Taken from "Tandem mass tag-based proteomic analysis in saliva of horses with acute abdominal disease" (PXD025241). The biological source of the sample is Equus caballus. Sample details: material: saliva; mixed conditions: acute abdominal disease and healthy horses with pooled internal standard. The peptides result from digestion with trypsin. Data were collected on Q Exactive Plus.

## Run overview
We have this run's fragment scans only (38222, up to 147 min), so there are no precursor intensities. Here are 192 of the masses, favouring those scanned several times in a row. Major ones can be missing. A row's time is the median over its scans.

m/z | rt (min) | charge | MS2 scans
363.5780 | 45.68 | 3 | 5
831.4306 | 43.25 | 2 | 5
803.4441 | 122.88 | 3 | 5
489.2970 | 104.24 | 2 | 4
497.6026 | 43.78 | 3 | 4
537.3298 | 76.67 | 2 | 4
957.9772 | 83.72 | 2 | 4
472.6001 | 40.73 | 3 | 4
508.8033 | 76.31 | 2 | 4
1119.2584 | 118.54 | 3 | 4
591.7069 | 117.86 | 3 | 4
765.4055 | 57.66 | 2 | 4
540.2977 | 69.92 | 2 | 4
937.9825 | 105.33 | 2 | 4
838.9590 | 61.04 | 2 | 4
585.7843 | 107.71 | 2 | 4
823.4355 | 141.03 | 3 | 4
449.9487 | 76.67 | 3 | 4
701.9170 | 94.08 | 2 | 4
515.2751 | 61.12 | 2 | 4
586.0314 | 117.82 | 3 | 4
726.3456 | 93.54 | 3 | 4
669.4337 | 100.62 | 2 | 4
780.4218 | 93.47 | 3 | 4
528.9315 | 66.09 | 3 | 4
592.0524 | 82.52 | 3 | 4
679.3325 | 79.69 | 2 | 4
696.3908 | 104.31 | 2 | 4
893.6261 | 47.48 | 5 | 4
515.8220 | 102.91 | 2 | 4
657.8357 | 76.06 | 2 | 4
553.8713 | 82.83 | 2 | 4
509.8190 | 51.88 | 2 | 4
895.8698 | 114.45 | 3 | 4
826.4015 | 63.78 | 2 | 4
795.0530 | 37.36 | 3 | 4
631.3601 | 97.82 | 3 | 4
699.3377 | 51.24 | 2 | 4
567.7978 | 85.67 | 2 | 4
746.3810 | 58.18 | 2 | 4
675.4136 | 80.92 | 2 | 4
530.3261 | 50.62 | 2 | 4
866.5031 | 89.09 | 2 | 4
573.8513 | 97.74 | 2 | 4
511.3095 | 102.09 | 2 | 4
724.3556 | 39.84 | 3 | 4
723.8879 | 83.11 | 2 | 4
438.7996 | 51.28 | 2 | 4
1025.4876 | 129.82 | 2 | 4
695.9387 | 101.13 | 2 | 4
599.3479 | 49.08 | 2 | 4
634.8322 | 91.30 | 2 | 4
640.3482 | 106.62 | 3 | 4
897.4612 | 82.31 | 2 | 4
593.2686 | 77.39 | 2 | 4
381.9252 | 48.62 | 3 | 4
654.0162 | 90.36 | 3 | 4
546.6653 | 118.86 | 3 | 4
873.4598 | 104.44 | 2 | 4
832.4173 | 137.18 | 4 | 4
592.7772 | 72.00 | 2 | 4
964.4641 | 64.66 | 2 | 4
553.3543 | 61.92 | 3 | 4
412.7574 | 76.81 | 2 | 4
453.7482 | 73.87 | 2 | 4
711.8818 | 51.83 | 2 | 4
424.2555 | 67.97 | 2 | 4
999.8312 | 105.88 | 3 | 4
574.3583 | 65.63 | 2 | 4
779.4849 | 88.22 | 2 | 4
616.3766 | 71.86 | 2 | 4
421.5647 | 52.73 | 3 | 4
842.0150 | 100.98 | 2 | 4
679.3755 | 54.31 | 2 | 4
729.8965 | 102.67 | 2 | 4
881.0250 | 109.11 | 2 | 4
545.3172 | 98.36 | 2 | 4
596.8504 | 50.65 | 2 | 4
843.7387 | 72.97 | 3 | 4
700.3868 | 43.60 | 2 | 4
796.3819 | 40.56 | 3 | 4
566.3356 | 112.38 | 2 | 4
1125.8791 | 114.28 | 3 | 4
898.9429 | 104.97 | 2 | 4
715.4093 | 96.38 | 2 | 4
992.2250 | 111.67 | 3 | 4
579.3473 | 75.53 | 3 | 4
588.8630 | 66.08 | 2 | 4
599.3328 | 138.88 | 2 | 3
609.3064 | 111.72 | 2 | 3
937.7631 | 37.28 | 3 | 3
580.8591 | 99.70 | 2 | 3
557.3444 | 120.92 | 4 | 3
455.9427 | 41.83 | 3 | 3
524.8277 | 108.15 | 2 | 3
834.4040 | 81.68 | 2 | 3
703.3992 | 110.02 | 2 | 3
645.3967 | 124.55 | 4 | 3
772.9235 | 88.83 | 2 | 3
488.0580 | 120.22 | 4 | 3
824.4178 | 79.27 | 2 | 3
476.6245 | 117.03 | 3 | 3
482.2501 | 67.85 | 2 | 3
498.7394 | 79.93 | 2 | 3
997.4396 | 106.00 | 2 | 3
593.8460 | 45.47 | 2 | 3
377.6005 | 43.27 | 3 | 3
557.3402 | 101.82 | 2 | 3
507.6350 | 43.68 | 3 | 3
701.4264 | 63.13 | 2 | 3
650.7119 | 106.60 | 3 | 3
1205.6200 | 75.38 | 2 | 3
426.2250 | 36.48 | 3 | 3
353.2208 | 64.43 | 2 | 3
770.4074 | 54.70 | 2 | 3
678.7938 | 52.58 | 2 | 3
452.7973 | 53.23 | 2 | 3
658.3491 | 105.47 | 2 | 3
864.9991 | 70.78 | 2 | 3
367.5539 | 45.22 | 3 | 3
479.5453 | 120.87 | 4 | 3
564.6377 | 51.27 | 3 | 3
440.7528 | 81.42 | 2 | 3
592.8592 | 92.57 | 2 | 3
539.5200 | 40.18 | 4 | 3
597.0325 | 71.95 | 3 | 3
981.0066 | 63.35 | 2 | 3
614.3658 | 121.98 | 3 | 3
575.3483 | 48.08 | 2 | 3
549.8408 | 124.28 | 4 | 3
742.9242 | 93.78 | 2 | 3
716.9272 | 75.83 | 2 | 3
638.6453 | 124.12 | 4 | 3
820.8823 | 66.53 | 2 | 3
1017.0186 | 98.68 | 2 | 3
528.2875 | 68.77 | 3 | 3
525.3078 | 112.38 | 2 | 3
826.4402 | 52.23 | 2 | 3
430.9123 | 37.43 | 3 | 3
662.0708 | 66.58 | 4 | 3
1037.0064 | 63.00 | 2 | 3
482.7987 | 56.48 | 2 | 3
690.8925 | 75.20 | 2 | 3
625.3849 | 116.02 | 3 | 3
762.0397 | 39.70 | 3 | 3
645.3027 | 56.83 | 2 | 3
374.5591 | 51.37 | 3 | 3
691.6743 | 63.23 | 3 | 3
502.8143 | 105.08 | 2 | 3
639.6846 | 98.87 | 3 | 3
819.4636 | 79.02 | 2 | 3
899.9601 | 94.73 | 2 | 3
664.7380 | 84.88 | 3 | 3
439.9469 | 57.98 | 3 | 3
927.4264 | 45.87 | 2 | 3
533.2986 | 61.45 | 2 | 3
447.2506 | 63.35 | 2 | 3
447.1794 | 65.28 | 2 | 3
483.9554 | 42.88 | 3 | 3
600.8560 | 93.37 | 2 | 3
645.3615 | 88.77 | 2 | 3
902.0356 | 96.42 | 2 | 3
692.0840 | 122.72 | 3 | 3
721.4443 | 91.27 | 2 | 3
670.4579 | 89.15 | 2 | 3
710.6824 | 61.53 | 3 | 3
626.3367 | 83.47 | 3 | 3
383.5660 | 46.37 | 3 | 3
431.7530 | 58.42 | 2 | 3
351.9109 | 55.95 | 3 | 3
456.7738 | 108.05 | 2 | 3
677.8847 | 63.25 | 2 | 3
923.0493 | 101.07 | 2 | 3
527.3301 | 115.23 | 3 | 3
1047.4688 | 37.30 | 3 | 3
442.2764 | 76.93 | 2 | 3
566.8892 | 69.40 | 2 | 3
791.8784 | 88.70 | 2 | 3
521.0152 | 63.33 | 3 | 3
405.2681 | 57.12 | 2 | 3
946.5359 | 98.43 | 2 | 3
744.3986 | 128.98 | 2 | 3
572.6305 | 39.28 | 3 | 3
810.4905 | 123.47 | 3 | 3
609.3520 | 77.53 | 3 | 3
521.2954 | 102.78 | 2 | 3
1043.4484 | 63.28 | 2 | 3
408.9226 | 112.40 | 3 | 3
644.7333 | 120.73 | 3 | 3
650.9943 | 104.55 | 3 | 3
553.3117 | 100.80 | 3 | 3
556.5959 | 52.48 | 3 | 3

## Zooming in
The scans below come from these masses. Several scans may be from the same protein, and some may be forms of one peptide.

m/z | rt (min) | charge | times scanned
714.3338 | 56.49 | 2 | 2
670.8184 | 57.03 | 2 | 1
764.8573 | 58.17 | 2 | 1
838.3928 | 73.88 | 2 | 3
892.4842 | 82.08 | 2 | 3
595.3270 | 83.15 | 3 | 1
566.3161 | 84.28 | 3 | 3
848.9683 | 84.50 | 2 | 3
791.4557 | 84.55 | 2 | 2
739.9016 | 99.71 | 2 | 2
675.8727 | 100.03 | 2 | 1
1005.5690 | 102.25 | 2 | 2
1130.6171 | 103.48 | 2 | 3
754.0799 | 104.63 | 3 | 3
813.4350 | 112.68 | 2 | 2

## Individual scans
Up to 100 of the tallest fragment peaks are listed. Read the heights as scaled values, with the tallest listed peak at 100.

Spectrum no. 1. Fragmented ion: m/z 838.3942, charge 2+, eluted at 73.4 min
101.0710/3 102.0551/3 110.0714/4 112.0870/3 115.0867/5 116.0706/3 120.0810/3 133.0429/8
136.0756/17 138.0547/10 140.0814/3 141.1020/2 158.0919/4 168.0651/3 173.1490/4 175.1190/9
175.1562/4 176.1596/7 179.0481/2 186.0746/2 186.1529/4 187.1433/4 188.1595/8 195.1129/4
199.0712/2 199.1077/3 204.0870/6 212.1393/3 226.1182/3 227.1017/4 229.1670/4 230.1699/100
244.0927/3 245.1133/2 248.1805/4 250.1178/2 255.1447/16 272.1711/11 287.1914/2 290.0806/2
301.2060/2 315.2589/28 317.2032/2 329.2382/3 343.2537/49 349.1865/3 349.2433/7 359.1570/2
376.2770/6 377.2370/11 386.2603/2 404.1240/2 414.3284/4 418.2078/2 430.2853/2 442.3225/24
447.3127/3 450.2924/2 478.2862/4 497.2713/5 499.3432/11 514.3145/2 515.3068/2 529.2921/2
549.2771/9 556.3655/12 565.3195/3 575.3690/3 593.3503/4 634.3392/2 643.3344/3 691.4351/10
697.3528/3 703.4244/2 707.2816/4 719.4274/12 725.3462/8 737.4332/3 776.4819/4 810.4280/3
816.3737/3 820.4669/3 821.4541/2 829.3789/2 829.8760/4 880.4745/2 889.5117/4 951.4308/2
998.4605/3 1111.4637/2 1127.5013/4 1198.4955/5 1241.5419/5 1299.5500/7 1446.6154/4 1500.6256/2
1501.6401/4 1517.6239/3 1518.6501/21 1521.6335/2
Ion assignments: 175.1190 y1 +R, 272.1711 y2 +P, 549.2771 y4 +NY, 951.4308 y7 +LC[Carbamidomethyl]E, 1111.4637 y8 +C[Carbamidomethyl], 1198.4955 y9 +S, 1299.5500 y10 +T, 377.2370 b1 +[TMT6plex]-F, 478.2862 b2 +T, 565.3195 b3 +S, 725.3462 b4 +C[Carbamidomethyl], 998.4605 b6 +LC[Carbamidomethyl], 1127.5013 b7 +E, 1241.5419 b8 +N, 158.0919 y1-NH3, 255.1447 y2-NH3, 418.2078 y3-NH3, 349.2433 a1, 450.2924 a2, 697.3528 a4, 829.3789 precursor-H2O^2+, 829.8760 precursor-NH3^2+, 404.1240 internal C[Carbamidomethyl]EN, 102.0551 imm. E, 112.0870 imm. R-NH3, 120.0810 imm. F, 133.0429 imm. C(cam), 136.0756 imm. Y, 230.1699 whole tag
Call: [TMT6plex]-FTSC[Carbamidomethyl]LC[Carbamidomethyl]ENYPR
Confidence in the match: high
From: Prolactin-inducible protein homolog (PIP, F6V6R7)

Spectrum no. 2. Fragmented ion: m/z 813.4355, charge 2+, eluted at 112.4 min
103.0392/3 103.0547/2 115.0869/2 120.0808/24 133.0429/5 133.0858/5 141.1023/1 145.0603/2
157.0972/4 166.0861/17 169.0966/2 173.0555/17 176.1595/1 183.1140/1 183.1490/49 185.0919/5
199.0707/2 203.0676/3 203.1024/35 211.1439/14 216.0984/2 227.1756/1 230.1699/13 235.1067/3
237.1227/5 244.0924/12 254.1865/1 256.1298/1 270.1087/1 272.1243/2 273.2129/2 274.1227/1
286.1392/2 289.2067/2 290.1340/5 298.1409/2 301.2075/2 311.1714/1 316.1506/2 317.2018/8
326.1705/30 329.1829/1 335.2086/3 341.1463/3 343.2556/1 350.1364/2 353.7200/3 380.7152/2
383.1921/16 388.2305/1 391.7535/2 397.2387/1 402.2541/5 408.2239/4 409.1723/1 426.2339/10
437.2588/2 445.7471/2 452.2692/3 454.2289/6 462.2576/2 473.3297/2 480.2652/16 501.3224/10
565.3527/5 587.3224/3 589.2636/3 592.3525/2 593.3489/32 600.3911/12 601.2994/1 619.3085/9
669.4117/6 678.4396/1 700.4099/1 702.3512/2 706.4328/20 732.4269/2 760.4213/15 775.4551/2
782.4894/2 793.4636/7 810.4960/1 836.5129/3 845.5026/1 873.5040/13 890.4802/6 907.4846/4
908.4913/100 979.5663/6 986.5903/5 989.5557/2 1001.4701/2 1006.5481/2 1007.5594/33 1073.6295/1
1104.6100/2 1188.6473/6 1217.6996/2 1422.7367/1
Ion assignments: 166.0861 y1 +F, 237.1227 y2 +A, 409.1723 y4 +DG, 619.3085 y6 +PI, 317.2018 b1 +[TMT6plex]-S, 480.2652 b2 +Y, 593.3489 b3 +L, 706.4328 b4 +L, 793.4636 b5 +S, 908.4913 b6 +D, 1007.5594 b7 +V, 1104.6100 b8 +P, 1217.6996 b9 +I, 601.2994 y6-H2O, 462.2576 b2-H2O, 775.4551 b5-H2O, 890.4802 b6-H2O, 989.5557 b7-H2O, 289.2067 a1, 452.2692 a2, 565.3527 a3, 678.4396 a4, 979.5663 a7, 145.0603 internal DG-CO, 173.0555 internal DG, 183.1490 internal PI-CO, 203.0676 internal SD, 211.1439 internal PI, 227.1756 internal LL, 244.0924 internal DGA, 286.1392 internal IDG, 298.1409 internal LSD-H2O, 316.1506 internal LSD, 326.1705 internal PID, 383.1921 internal PIDG, 454.2289 internal PIDGA, 120.0808 imm. F, 230.1699 whole tag
Call: [TMT6plex]-SYLLSDVPIDGAF
Confidence in the match: high
From: Prolactin-inducible protein homolog (PIP, F6V6R7)

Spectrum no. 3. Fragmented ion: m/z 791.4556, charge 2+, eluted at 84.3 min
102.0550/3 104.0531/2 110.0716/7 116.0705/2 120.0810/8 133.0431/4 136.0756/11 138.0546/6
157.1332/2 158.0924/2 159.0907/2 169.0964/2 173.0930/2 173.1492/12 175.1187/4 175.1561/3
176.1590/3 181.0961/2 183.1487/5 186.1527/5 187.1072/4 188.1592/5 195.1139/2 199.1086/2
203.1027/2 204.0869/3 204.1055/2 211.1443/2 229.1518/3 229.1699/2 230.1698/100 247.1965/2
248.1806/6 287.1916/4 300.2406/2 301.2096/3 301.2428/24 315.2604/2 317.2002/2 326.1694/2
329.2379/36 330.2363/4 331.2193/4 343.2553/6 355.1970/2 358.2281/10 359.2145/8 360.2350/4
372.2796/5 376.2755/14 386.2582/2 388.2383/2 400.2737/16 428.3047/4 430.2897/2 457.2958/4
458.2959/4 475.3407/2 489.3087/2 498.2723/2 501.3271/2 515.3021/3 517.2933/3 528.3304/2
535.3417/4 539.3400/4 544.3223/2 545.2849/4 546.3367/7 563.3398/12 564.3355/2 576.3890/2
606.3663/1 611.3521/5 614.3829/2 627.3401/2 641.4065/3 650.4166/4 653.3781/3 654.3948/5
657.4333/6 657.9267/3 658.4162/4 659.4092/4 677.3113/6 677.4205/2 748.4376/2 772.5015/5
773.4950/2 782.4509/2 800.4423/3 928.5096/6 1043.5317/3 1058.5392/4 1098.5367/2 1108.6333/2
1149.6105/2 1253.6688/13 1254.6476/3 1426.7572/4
Ion assignments: 376.2755 y1 +K[TMT6plex], 539.3400 y2 +Y, 653.3781 y3 +N, 800.4423 y4 +F, 928.5096 y6 +GA, 1043.5317 y7 +D, 1253.6688 y9 +PI, 627.3401 y9^2+, 329.2379 b1 +[TMT6plex]-V, 654.3948 b4 +PID, 782.4509 b6 +GA, 301.2428 a1, 326.1694 internal PID, 120.0810 imm. F, 136.0756 imm. Y, 230.1698 whole tag
Call: [TMT6plex]-VPIDGAFNYK[TMT6plex]
Confidence in the match: high
From: Prolactin-inducible protein homolog (PIP, F6V6R7)

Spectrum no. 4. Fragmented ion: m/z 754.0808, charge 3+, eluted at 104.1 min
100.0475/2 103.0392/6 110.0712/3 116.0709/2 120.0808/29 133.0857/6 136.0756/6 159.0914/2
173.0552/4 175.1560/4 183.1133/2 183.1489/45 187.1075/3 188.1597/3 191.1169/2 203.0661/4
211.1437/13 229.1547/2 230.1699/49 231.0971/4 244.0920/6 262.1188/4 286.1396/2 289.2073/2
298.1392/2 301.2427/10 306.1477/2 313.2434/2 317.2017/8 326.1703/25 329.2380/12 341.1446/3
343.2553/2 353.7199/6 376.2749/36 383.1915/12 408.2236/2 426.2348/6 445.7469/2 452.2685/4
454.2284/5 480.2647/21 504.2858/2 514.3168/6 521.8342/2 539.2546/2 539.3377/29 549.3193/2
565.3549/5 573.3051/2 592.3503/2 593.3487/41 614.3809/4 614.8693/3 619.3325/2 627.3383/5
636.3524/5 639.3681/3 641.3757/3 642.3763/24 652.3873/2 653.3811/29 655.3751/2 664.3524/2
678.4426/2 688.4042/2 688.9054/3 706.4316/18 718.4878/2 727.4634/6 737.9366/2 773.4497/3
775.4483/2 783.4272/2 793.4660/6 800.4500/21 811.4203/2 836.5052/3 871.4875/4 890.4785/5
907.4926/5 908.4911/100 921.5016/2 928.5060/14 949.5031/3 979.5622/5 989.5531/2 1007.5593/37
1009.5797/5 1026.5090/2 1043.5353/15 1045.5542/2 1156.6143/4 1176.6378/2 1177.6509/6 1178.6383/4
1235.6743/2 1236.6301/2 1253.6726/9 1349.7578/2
Compared with scan 2, this peptide measures about 634.36 Da heavier. The peaks in common include scan 2's b1, b2, b3, b4, b5, b6 and b7. Shifted by that mass: that scan's y1 to 800.4500 (y4 here), y2 to 871.4875 (y5 here), y4 to 1043.5353 (y7 here), y6 to 1253.6726 (y9 here).
Ion assignments: 376.2749 y1 +K[TMT6plex], 539.3377 y2 +Y, 653.3811 y3 +N, 800.4500 y4 +F, 871.4875 y5 +A, 928.5060 y6 +G, 1043.5353 y7 +D, 1156.6143 y8 +I, 1253.6726 y9 +P, 627.3383 y9^2+, 317.2017 b1 +[TMT6plex]-S, 480.2647 b2 +Y, 593.3487 b3 +L, 706.4316 b4 +L, 793.4660 b5 +S, 908.4911 b6 +D, 1007.5593 b7 +V, 636.3524 y3-NH3, 783.4272 y4-NH3, 1026.5090 y7-NH3, 775.4483 b5-H2O, 890.4785 b6-H2O, 989.5531 b7-H2O, 289.2073 a1, 452.2685 a2, 565.3549 a3, 678.4426 a4, 979.5622 a7, 173.0552 internal DG, 183.1489 internal PI-CO, 203.0661 internal SD, 211.1437 internal PI, 244.0920 internal DGA, 262.1188 internal FN, 286.1396 internal IDG, 326.1703 internal PID, 383.1915 internal PIDG, 454.2284 internal PIDGA, 120.0808 imm. F, 136.0756 imm. Y, 230.1699 whole tag
Call: [TMT6plex]-SYLLSDVPIDGAFNYK[TMT6plex]
Confidence in the match: high
From: Prolactin-inducible protein homolog (PIP, F6V6R7)

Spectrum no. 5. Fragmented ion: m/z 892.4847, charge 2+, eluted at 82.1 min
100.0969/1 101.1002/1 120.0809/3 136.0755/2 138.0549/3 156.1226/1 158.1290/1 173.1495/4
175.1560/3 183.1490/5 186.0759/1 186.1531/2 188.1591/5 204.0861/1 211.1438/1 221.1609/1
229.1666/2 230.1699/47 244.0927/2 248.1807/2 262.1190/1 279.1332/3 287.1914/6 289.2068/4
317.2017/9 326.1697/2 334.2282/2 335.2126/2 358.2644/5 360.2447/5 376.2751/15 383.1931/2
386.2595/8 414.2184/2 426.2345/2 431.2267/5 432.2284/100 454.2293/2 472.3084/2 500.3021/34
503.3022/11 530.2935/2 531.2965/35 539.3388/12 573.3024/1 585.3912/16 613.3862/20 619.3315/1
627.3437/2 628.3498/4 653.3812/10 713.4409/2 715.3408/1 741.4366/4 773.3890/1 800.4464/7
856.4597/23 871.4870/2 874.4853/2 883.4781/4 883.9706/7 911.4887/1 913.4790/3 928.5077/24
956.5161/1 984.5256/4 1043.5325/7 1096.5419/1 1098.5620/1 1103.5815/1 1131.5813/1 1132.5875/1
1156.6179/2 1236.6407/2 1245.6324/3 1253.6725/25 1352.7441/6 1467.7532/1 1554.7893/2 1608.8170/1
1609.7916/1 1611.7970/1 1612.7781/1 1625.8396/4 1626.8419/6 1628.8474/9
Against scan 3, this peptide measures about 202.06 Da heavier. Shared peaks include that scan's y1, y2, y3, y4, y6, y7, y9 and y9^2+. Moved by the same mass: that scan's b1 to 531.2965 (b3 here), b4 to 856.4597 (b6 here), b6 to 984.5256 (b8 here).
Ion assignments: 376.2751 y1 +K[TMT6plex], 539.3388 y2 +Y, 653.3812 y3 +N, 800.4464 y4 +F, 871.4870 y5 +A, 928.5077 y6 +G, 1043.5325 y7 +D, 1156.6179 y8 +I, 1253.6725 y9 +P, 627.3437 y9^2+, 1352.7441 y10 +V, 1467.7532 y11 +D, 317.2017 b1 +[TMT6plex]-S, 432.2284 b2 +D, 531.2965 b3 +V, 628.3498 b4 +P, 741.4366 b5 +I, 856.4597 b6 +D, 913.4790 b7 +G, 984.5256 b8 +A, 1131.5813 b9 +F, 1245.6324 b10 +N, 358.2644 y1-H2O, 911.4887 y6-NH3, 1236.6407 y9-NH3, 414.2184 b2-H2O, 289.2068 a1, 503.3022 a3, 713.4409 a5, 883.4781 precursor-H2O^2+, 883.9706 precursor-NH3^2+, 183.1490 internal PI-CO, 211.1438 internal PI, 244.0927 internal DGA, 262.1190 internal FN, 326.1697 internal PID, 383.1931 internal PIDG, 454.2293 internal PIDGA, 120.0809 imm. F, 136.0755 imm. Y, 230.1699 whole tag, 1132.5875 b9 M+1
Call: [TMT6plex]-SDVPIDGAFNYK[TMT6plex]
Confidence in the match: high
From: Prolactin-inducible protein homolog (PIP, F6V6R7)

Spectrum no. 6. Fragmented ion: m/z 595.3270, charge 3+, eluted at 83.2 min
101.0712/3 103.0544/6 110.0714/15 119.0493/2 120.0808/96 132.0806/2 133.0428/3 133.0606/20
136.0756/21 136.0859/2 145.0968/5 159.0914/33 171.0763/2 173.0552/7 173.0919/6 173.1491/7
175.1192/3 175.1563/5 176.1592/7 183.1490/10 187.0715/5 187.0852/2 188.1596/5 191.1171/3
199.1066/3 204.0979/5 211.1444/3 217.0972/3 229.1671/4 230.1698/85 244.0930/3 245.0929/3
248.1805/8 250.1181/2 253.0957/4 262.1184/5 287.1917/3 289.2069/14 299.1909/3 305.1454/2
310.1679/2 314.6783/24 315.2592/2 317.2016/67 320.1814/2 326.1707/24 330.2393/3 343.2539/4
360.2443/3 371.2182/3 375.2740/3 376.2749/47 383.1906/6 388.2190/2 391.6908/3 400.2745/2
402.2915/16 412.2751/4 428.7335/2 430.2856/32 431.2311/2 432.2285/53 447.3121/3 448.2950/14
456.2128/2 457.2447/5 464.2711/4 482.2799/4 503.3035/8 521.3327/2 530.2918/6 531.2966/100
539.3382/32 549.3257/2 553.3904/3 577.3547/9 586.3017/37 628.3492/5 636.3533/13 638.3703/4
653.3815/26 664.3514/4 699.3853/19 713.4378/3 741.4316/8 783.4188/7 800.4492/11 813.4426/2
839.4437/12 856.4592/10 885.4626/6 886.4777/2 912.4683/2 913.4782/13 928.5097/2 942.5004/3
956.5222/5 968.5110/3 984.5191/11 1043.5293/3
The same neutral mass as scan 5, in a different charge state. Recurring here: scan 5's b7, b8, y1, y2, y3, y4, y6 and y7.
Ion assignments: 376.2749 y1 +K[TMT6plex], 539.3382 y2 +Y, 653.3815 y3 +N, 800.4492 y4 +F, 928.5097 y6 +GA, 1043.5293 y7 +D, 317.2016 b1 +[TMT6plex]-S, 432.2285 b2 +D, 531.2966 b3 +V, 628.3492 b4 +P, 741.4316 b5 +I, 856.4592 b6 +D, 913.4782 b7 +G, 984.5191 b8 +A, 636.3533 y3-NH3, 783.4188 y4-NH3, 289.2069 a1, 503.3035 a3, 713.4378 a5, 956.5222 a8, 173.0552 internal DG, 183.1490 internal PI-CO, 211.1444 internal PI, 244.0930 internal DGA, 262.1184 internal FN, 326.1707 internal PID, 383.1906 internal PIDG, 120.0808 imm. F, 136.0756 imm. Y, 230.1698 whole tag
Call: [TMT6plex]-SDVPIDGAFNYK[TMT6plex]
Confidence in the match: high
From: Prolactin-inducible protein homolog (PIP, F6V6R7)

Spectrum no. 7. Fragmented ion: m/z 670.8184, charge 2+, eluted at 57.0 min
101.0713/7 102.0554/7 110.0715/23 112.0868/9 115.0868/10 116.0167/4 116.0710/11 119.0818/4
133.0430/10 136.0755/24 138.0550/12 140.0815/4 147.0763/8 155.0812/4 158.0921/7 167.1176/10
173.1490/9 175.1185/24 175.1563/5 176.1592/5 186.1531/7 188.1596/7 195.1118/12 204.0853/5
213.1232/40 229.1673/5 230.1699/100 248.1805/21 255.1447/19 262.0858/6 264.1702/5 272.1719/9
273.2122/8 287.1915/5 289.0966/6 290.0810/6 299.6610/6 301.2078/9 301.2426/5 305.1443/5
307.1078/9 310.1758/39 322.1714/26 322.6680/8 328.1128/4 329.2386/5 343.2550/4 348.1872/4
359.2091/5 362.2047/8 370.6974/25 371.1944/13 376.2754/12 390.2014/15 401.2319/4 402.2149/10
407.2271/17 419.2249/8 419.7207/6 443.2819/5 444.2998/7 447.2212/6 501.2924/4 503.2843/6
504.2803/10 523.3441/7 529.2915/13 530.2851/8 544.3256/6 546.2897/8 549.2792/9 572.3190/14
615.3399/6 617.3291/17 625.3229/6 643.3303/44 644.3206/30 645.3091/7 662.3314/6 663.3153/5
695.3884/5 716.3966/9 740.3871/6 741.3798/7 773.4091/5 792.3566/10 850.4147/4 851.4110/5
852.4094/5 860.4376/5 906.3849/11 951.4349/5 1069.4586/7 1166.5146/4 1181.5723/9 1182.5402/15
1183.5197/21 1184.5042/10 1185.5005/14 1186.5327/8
Compared with scan 1, this peptide measures about 335.15 Da lighter. The peaks in common include that scan's y1, y2, y4 and y7. Moved by the same mass: scan 1's b4 to 390.2014 (b1 here), b6 to 663.3153 (b3 here), b7 to 792.3566 (b4 here).
Ion assignments: 175.1185 y1 +R, 272.1719 y2 +P, 549.2792 y4 +NY, 951.4349 y7 +LC[Carbamidomethyl]E, 390.2014 b1 +[TMT6plex]-C[Carbamidomethyl], 503.2843 b2 +L, 663.3153 b3 +C[Carbamidomethyl], 792.3566 b4 +E, 1069.4586 b6 +NY, 1166.5146 b7 +P, 158.0921 y1-NH3, 255.1447 y2-NH3, 645.3091 b3-H2O, 362.2047 a1, 102.0554 imm. E, 112.0868 imm. R-NH3, 133.0430 imm. C(cam), 136.0755 imm. Y, 230.1699 whole tag
Call: [TMT6plex]-C[Carbamidomethyl]LC[Carbamidomethyl]ENYPR
Confidence in the match: fairly high
From: Prolactin-inducible protein homolog (PIP, F6V6R7)

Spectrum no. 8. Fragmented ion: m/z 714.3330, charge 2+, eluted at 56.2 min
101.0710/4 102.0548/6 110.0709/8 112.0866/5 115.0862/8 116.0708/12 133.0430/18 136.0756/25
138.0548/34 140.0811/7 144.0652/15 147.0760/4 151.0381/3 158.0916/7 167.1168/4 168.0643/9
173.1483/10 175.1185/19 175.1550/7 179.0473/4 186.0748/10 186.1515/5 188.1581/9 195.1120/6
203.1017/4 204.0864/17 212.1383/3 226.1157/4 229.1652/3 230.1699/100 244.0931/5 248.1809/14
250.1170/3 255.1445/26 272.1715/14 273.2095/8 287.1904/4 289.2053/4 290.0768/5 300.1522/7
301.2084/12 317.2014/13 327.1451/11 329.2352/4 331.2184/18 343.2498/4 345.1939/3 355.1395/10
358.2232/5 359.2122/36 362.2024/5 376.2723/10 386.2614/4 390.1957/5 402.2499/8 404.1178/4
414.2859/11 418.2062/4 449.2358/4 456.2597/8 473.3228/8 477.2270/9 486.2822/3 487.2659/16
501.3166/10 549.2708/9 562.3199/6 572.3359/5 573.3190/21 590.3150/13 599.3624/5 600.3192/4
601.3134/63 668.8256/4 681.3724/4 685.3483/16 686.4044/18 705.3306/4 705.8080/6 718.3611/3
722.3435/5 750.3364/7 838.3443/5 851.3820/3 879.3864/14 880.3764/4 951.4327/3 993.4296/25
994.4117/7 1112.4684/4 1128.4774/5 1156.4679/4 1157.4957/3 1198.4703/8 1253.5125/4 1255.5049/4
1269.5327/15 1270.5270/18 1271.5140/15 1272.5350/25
Against scan 7, this peptide measures about 87.03 Da heavier. The peaks in common include scan 7's y1, y2, y4 and y7. Shifted by that mass: scan 7's b1 to 477.2270 (b2 here), b2 to 590.3150 (b3 here), b4 to 879.3864 (b5 here).
Ion assignments: 175.1185 y1 +R, 272.1715 y2 +P, 549.2708 y4 +NY, 838.3443 y6 +C[Carbamidomethyl]E, 951.4327 y7 +L, 317.2014 b1 +[TMT6plex]-S, 477.2270 b2 +C[Carbamidomethyl], 590.3150 b3 +L, 879.3864 b5 +C[Carbamidomethyl]E, 993.4296 b6 +N, 158.0916 y1-NH3, 255.1445 y2-NH3, 418.2062 y3-NH3, 289.2053 a1, 449.2358 a2, 562.3199 a3, 705.3306 precursor-H2O^2+, 102.0548 imm. E, 112.0866 imm. R-NH3, 133.0430 imm. C(cam), 136.0756 imm. Y, 230.1699 whole tag
Call: [TMT6plex]-SC[Carbamidomethyl]LC[Carbamidomethyl]ENYPR
Confidence in the match: high
From: Prolactin-inducible protein homolog (PIP, F6V6R7)

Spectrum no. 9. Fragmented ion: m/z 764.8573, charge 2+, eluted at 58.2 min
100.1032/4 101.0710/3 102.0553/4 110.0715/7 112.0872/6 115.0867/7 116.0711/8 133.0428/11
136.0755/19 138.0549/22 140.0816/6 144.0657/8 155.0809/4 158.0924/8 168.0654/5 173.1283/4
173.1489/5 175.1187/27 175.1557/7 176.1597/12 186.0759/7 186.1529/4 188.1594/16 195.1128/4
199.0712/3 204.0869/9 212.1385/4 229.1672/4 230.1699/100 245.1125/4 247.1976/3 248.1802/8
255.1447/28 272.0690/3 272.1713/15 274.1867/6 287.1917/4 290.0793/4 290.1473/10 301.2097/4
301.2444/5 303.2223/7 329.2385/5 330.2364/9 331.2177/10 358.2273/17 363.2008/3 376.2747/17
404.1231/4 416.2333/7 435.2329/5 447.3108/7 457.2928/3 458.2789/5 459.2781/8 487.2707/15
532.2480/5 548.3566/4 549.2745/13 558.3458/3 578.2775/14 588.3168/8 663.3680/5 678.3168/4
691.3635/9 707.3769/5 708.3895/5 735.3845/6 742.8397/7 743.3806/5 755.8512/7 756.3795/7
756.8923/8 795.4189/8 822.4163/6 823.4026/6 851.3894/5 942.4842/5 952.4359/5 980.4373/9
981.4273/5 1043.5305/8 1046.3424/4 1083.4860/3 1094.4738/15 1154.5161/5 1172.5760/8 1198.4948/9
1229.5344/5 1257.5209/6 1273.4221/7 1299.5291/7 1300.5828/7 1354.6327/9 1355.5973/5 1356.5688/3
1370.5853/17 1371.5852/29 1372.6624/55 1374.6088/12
Compared with scan 8, the neutral mass is about 101.05 Da heavier. Recurring here: that scan's y1, y2 and y4. Moved by the same mass: that scan's b2 to 578.2775 (b3 here), b3 to 691.3635 (b4 here), b5 to 980.4373 (b6 here), b6 to 1094.4738 (b7 here).
Ion assignments: 175.1187 y1 +R, 272.1713 y2 +P, 435.2329 y3 +Y, 549.2745 y4 +N, 678.3168 y5 +E, 1198.4948 y9, 331.2177 b1 +[TMT6plex]-T, 578.2775 b3 +SC[Carbamidomethyl], 691.3635 b4 +L, 851.3894 b5 +C[Carbamidomethyl], 980.4373 b6 +E, 1094.4738 b7 +N, 1257.5209 b8 +Y, 158.0924 y1-NH3, 255.1447 y2-NH3, 532.2480 y4-NH3, 303.2223 a1, 663.3680 a4, 952.4359 a6, 755.8512 precursor-H2O^2+, 404.1231 internal C[Carbamidomethyl]EN, 102.0553 imm. E, 112.0872 imm. R-NH3, 133.0428 imm. C(cam), 136.0755 imm. Y, 230.1699 whole tag
Call: [TMT6plex]-TSC[Carbamidomethyl]LC[Carbamidomethyl]ENYPR
Confidence in the match: high
From: Prolactin-inducible protein homolog (PIP, F6V6R7)

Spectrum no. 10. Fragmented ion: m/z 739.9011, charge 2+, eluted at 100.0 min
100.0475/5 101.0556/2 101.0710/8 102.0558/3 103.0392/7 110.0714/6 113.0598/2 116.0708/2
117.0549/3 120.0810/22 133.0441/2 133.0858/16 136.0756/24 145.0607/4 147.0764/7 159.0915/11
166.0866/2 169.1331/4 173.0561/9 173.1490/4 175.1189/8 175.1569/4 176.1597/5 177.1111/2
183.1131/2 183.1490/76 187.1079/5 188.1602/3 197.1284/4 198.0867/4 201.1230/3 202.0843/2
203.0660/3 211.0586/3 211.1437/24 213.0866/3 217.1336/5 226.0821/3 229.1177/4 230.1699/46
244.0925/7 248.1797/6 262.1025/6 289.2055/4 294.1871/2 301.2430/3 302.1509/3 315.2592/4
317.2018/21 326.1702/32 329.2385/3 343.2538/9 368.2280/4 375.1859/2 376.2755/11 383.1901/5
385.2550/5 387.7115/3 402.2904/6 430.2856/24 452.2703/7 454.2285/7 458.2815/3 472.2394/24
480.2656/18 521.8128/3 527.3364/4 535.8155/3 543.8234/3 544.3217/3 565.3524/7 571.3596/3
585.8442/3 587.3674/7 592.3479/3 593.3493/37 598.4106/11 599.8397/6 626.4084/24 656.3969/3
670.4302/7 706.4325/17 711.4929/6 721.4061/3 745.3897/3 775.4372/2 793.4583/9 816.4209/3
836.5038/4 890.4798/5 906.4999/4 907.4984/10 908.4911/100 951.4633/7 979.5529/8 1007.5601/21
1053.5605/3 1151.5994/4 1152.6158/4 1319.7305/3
Compared with scan 2, this peptide measures about 147.07 Da lighter. Recurring here: scan 2's b1, b2, b3, b4, b5, b6 and b7. Shifted by that mass: that scan's y4 to 262.1025 (y3 here), y6 to 472.2394 (y5 here).
Ion assignments: 147.0764 y2 +GA, 262.1025 y3 +D, 375.1859 y4 +I, 472.2394 y5 +P, 317.2018 b1 +[TMT6plex]-S, 480.2656 b2 +Y, 593.3493 b3 +L, 706.4325 b4 +L, 793.4583 b5 +S, 908.4911 b6 +D, 1007.5601 b7 +V, 244.0925 y3-H2O, 454.2285 y5-H2O, 890.4798 b6-H2O, 289.2055 a1, 452.2703 a2, 565.3524 a3, 326.1702 internal PID, 383.1901 internal PIDG, 136.0756 imm. Y, 230.1699 whole tag
Call: [TMT6plex]-SYLLSDVPIDGA
Confidence in the match: high
From: Prolactin-inducible protein homolog (PIP, F6V6R7)

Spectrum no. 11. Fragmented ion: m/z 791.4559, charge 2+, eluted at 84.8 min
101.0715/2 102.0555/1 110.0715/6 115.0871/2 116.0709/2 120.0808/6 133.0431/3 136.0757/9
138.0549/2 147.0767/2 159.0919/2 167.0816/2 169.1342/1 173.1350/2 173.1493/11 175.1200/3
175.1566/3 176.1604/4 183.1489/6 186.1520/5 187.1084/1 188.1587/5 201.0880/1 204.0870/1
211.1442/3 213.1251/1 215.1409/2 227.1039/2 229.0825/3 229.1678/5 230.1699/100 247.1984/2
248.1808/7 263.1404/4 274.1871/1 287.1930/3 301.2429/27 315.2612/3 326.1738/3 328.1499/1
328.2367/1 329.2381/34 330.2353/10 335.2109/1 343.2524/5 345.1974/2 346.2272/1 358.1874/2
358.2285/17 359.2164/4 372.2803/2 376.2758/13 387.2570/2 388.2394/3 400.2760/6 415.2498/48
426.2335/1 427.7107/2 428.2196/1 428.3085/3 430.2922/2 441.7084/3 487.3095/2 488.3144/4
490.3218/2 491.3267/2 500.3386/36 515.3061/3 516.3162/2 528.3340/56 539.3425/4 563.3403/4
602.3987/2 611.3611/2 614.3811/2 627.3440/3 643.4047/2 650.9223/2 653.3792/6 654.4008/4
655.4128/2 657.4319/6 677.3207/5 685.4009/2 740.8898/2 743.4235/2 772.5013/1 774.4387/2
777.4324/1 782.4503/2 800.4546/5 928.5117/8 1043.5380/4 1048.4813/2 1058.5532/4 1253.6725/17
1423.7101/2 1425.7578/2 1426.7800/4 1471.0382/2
Same precursor as scan 3. The peaks in common include that scan's y1, y2, y3, y4, y6, y7, y9 and y9^2+.
Ion assignments: 376.2758 y1 +K[TMT6plex], 539.3425 y2 +Y, 653.3792 y3 +N, 800.4546 y4 +F, 928.5117 y6 +GA, 1043.5380 y7 +D, 1253.6725 y9 +PI, 627.3440 y9^2+, 329.2381 b1 +[TMT6plex]-V, 654.4008 b4 +PID, 782.4503 b6 +GA, 301.2429 a1, 326.1738 internal PID, 120.0808 imm. F, 136.0757 imm. Y, 230.1699 whole tag
Call: [TMT6plex]-VPIDGAFNYK[TMT6plex]
Confidence in the match: high
From: Prolactin-inducible protein homolog (PIP, F6V6R7)

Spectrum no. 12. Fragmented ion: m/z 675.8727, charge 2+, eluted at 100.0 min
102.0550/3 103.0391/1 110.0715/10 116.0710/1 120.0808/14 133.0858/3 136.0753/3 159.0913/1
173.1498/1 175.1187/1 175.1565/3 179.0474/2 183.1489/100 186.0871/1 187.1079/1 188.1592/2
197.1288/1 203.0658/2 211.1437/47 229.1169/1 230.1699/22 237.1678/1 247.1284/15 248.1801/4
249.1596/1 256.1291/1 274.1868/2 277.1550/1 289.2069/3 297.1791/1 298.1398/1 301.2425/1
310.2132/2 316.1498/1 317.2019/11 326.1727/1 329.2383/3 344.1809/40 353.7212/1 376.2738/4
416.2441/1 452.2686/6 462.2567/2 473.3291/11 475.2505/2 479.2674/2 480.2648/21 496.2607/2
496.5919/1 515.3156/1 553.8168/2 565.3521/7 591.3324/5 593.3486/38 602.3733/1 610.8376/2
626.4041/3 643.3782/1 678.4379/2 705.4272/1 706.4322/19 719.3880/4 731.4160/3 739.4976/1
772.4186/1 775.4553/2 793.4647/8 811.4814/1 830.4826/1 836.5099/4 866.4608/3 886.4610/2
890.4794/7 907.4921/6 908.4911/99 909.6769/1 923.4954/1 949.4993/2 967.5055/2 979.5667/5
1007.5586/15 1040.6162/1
Against scan 10, the neutral mass is about 128.06 Da lighter. Shared peaks include scan 10's b1, b2, b3, b4, b5, b6 and b7. Shifted by that mass: scan 10's y4 to 247.1284 (y2 here), y5 to 344.1809 (y3 here).
Ion assignments: 247.1284 y2 +ID, 344.1809 y3 +P, 317.2019 b1 +[TMT6plex]-S, 480.2648 b2 +Y, 593.3486 b3 +L, 706.4322 b4 +L, 793.4647 b5 +S, 908.4911 b6 +D, 1007.5586 b7 +V, 229.1169 y2-H2O, 326.1727 y3-H2O, 462.2567 b2-H2O, 775.4553 b5-H2O, 890.4794 b6-H2O, 289.2069 a1, 452.2686 a2, 565.3521 a3, 678.4379 a4, 979.5667 a7, 183.1489 internal PI-CO, 197.1288 internal VP, 203.0658 internal SD, 211.1437 internal PI, 249.1596 internal YL-CO, 277.1550 internal YL, 298.1398 internal LSD-H2O, 310.2132 internal VPI, 316.1498 internal LSD, 136.0753 imm. Y, 230.1699 whole tag
Call: [TMT6plex]-SYLLSDVPID
Confidence in the match: high
From: Prolactin-inducible protein homolog (PIP, F6V6R7)

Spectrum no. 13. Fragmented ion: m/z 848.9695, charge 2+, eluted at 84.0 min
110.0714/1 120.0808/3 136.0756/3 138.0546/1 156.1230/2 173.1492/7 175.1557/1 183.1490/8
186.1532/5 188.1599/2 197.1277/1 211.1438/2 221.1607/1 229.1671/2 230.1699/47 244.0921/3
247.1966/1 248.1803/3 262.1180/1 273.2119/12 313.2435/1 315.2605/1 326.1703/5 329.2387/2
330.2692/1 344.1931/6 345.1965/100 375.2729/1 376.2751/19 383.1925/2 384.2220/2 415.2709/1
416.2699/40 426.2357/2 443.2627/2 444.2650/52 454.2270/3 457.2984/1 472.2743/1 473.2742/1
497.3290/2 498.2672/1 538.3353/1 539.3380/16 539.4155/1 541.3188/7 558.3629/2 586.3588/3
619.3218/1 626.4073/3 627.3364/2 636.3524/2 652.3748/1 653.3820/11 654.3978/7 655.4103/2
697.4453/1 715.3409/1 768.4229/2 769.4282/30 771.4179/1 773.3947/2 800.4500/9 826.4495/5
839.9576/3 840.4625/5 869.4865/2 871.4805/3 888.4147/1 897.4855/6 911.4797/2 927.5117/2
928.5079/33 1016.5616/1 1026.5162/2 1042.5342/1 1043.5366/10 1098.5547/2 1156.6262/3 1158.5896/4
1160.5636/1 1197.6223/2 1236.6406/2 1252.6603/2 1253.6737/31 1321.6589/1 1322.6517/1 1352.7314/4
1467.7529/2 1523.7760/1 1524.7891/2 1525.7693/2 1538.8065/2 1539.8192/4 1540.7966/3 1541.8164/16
Relative to scan 5, this peptide measures about 87.03 Da lighter. Shared peaks include that scan's y4, y5, y6, y7, y8, y9, y9^2+ and y10. Shifted by that mass: that scan's b2 to 345.1965 (b1 here), b3 to 444.2650 (b2 here), b4 to 541.3188 (b3 here), b5 to 654.3978 (b4 here), b6 to 769.4282 (b5 here).
Ion assignments: 376.2751 y1 +K[TMT6plex], 539.3380 y2 +Y, 653.3820 y3 +N, 800.4500 y4 +F, 871.4805 y5 +A, 928.5079 y6 +G, 1043.5366 y7 +D, 1156.6262 y8 +I, 1253.6737 y9 +P, 627.3364 y9^2+, 1352.7314 y10 +V, 345.1965 b1 +[TMT6plex]-D, 444.2650 b2 +V, 541.3188 b3 +P, 654.3978 b4 +I, 769.4282 b5 +D, 826.4495 b6 +G, 897.4855 b7 +A, 1158.5896 b9 +FN, 1321.6589 b10 +Y, 636.3524 y3-NH3, 911.4797 y6-NH3, 1026.5162 y7-NH3, 1236.6406 y9-NH3, 416.2699 a2, 626.4073 a4, 869.4865 a7, 839.9576 precursor-H2O^2+, 840.4625 precursor-NH3^2+, 183.1490 internal PI-CO, 197.1277 internal VP, 211.1438 internal PI, 244.0921 internal DGA, 262.1180 internal FN, 326.1703 internal PID, 383.1925 internal PIDG, 454.2270 internal PIDGA, 120.0808 imm. F, 136.0756 imm. Y, 230.1699 whole tag, 1322.6517 b10 M+1
Call: [TMT6plex]-DVPIDGAFNYK[TMT6plex]
Confidence in the match: high
From: Prolactin-inducible protein homolog (PIP, F6V6R7)

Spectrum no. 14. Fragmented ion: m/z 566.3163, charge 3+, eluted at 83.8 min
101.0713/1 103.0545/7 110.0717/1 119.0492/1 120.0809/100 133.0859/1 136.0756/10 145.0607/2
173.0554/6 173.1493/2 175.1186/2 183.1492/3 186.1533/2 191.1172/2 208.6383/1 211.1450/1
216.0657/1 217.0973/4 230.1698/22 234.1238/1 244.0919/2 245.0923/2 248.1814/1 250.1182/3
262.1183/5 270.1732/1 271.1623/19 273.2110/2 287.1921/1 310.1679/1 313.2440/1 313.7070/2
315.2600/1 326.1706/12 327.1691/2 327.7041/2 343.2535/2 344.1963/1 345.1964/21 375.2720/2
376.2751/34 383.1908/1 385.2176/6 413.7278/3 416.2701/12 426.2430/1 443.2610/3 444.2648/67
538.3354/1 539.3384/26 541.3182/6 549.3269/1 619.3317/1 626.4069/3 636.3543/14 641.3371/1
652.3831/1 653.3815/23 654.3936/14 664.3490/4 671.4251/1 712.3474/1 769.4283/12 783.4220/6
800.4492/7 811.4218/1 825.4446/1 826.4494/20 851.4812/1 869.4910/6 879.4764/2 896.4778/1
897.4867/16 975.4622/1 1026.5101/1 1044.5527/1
Same neutral mass as scan 13, in a different charge state and at about the same time. The peaks in common include scan 13's b3, b5, b6, b7, y1, y2, y3 and y4.
Ion assignments: 376.2751 y1 +K[TMT6plex], 539.3384 y2 +Y, 270.1732 y2^2+, 653.3815 y3 +N, 800.4492 y4 +F, 345.1964 b1 +[TMT6plex]-D, 444.2648 b2 +V, 541.3182 b3 +P, 769.4283 b5 +ID, 826.4494 b6 +G, 897.4867 b7 +A, 1044.5527 b8 +F, 636.3543 y3-NH3, 783.4220 y4-NH3, 1026.5101 y7-NH3, 879.4764 b7-H2O, 416.2701 a2, 869.4910 a7, 145.0607 internal DG-CO, 173.0554 internal DG, 183.1492 internal PI-CO, 211.1450 internal PI, 234.1238 internal FN-CO, 244.0919 internal DGA, 262.1183 internal FN, 326.1706 internal PID, 383.1908 internal PIDG, 120.0809 imm. F, 136.0756 imm. Y, 230.1698 whole tag
Call: [TMT6plex]-DVPIDGAFNYK[TMT6plex]
Confidence in the match: high
From: Prolactin-inducible protein homolog (PIP, F6V6R7)

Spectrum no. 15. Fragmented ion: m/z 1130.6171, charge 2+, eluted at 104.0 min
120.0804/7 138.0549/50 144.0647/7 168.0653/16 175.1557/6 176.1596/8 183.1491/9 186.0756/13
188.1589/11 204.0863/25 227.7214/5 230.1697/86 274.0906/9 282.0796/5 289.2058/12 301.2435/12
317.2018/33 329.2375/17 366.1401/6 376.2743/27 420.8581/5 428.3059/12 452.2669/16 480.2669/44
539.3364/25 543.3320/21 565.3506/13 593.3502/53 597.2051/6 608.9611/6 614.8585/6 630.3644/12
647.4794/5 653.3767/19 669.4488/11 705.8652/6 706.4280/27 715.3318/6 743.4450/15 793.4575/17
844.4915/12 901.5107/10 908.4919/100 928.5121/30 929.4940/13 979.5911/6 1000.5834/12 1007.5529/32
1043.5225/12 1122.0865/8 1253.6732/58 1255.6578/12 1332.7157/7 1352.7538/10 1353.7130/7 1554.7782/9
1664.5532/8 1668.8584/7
Same neutral mass as scan 4, in a different charge state and at about the same time. Shared peaks include scan 4's b6, b7, y1, y2, y3, y6, y7 and y9.
Ion assignments: 376.2743 y1 +K[TMT6plex], 539.3364 y2 +Y, 653.3767 y3 +N, 928.5121 y6 +GAF, 1043.5225 y7 +D, 1253.6732 y9 +PI, 1352.7538 y10 +V, 1554.7782 y12 +SD, 317.2018 b1 +[TMT6plex]-S, 480.2669 b2 +Y, 593.3502 b3 +L, 706.4280 b4 +L, 793.4575 b5 +S, 908.4919 b6 +D, 1007.5529 b7 +V, 1332.7157 b10 +PID, 289.2058 a1, 452.2669 a2, 565.3506 a3, 1122.0865 precursor-NH3^2+, 120.0804 imm. F, 230.1697 whole tag
Call: [TMT6plex]-SYLLSDVPIDGAFNYK[TMT6plex]
Confidence in the match: high
From: Prolactin-inducible protein homolog (PIP, F6V6R7)

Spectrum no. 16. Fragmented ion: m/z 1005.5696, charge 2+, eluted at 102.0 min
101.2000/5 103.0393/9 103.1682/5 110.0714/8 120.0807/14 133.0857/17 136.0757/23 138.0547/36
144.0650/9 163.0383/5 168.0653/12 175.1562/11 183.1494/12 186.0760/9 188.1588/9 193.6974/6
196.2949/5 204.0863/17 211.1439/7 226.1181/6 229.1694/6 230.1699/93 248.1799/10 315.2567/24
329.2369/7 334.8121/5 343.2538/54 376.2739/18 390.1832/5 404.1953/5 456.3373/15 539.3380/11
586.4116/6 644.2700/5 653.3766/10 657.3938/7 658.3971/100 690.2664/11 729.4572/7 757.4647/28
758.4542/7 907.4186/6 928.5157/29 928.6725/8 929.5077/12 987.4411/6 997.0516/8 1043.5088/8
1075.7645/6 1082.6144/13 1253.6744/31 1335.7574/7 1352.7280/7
Relative to scan 6, this peptide measures about 226.17 Da heavier. Recurring here: that scan's y1, y2, y3 and y6. Moved by the same mass: scan 6's b2 to 658.3971 (b4 here), b3 to 757.4647 (b5 here), b6 to 1082.6144 (b8 here).
Ion assignments: 376.2739 y1 +K[TMT6plex], 539.3380 y2 +Y, 653.3766 y3 +N, 928.5157 y6 +GAF, 1253.6744 y9 +PID, 1352.7280 y10 +V, 343.2538 b1 +[TMT6plex]-L, 456.3373 b2 +L, 658.3971 b4 +SD, 757.4647 b5 +V, 1082.6144 b8 +PID, 315.2567 a1, 997.0516 precursor-NH3^2+, 183.1494 internal PI-CO, 211.1439 internal PI, 120.0807 imm. F, 136.0757 imm. Y, 230.1699 whole tag
Call: [TMT6plex]-LLSDVPIDGAFNYK[TMT6plex]
Confidence in the match: high
From: Prolactin-inducible protein homolog (PIP, F6V6R7)

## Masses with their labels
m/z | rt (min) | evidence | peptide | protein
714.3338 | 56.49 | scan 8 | [TMT6plex]-SC[Carbamidomethyl]LC[Carbamidomethyl]ENYPR | PIP
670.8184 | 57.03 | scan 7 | [TMT6plex]-C[Carbamidomethyl]LC[Carbamidomethyl]ENYPR | PIP
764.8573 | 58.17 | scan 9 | [TMT6plex]-TSC[Carbamidomethyl]LC[Carbamidomethyl]ENYPR | PIP
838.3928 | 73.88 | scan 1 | [TMT6plex]-FTSC[Carbamidomethyl]LC[Carbamidomethyl]ENYPR | PIP
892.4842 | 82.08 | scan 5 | [TMT6plex]-SDVPIDGAFNYK[TMT6plex] | PIP
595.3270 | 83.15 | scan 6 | [TMT6plex]-SDVPIDGAFNYK[TMT6plex] | PIP
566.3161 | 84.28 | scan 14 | [TMT6plex]-DVPIDGAFNYK[TMT6plex] | PIP
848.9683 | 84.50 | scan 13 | [TMT6plex]-DVPIDGAFNYK[TMT6plex] | PIP
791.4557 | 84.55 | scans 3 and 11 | [TMT6plex]-VPIDGAFNYK[TMT6plex] | PIP
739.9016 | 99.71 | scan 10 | [TMT6plex]-SYLLSDVPIDGA | PIP
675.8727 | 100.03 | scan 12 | [TMT6plex]-SYLLSDVPID | PIP
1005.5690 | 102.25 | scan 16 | [TMT6plex]-LLSDVPIDGAFNYK[TMT6plex] | PIP
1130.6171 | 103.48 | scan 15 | [TMT6plex]-SYLLSDVPIDGAFNYK[TMT6plex] | PIP
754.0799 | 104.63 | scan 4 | [TMT6plex]-SYLLSDVPIDGAFNYK[TMT6plex] | PIP
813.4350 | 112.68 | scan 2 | [TMT6plex]-SYLLSDVPIDGAF | PIP

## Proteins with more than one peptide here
- Scans 1, 2, 3, 4, 5, 6, 7, 8, 9, 10, 11, 12, 13, 14, 15 and 16: 12 peptides of Prolactin-inducible protein homolog (PIP, F6V6R7). These scans cover residues 70-96 of its 146 residues.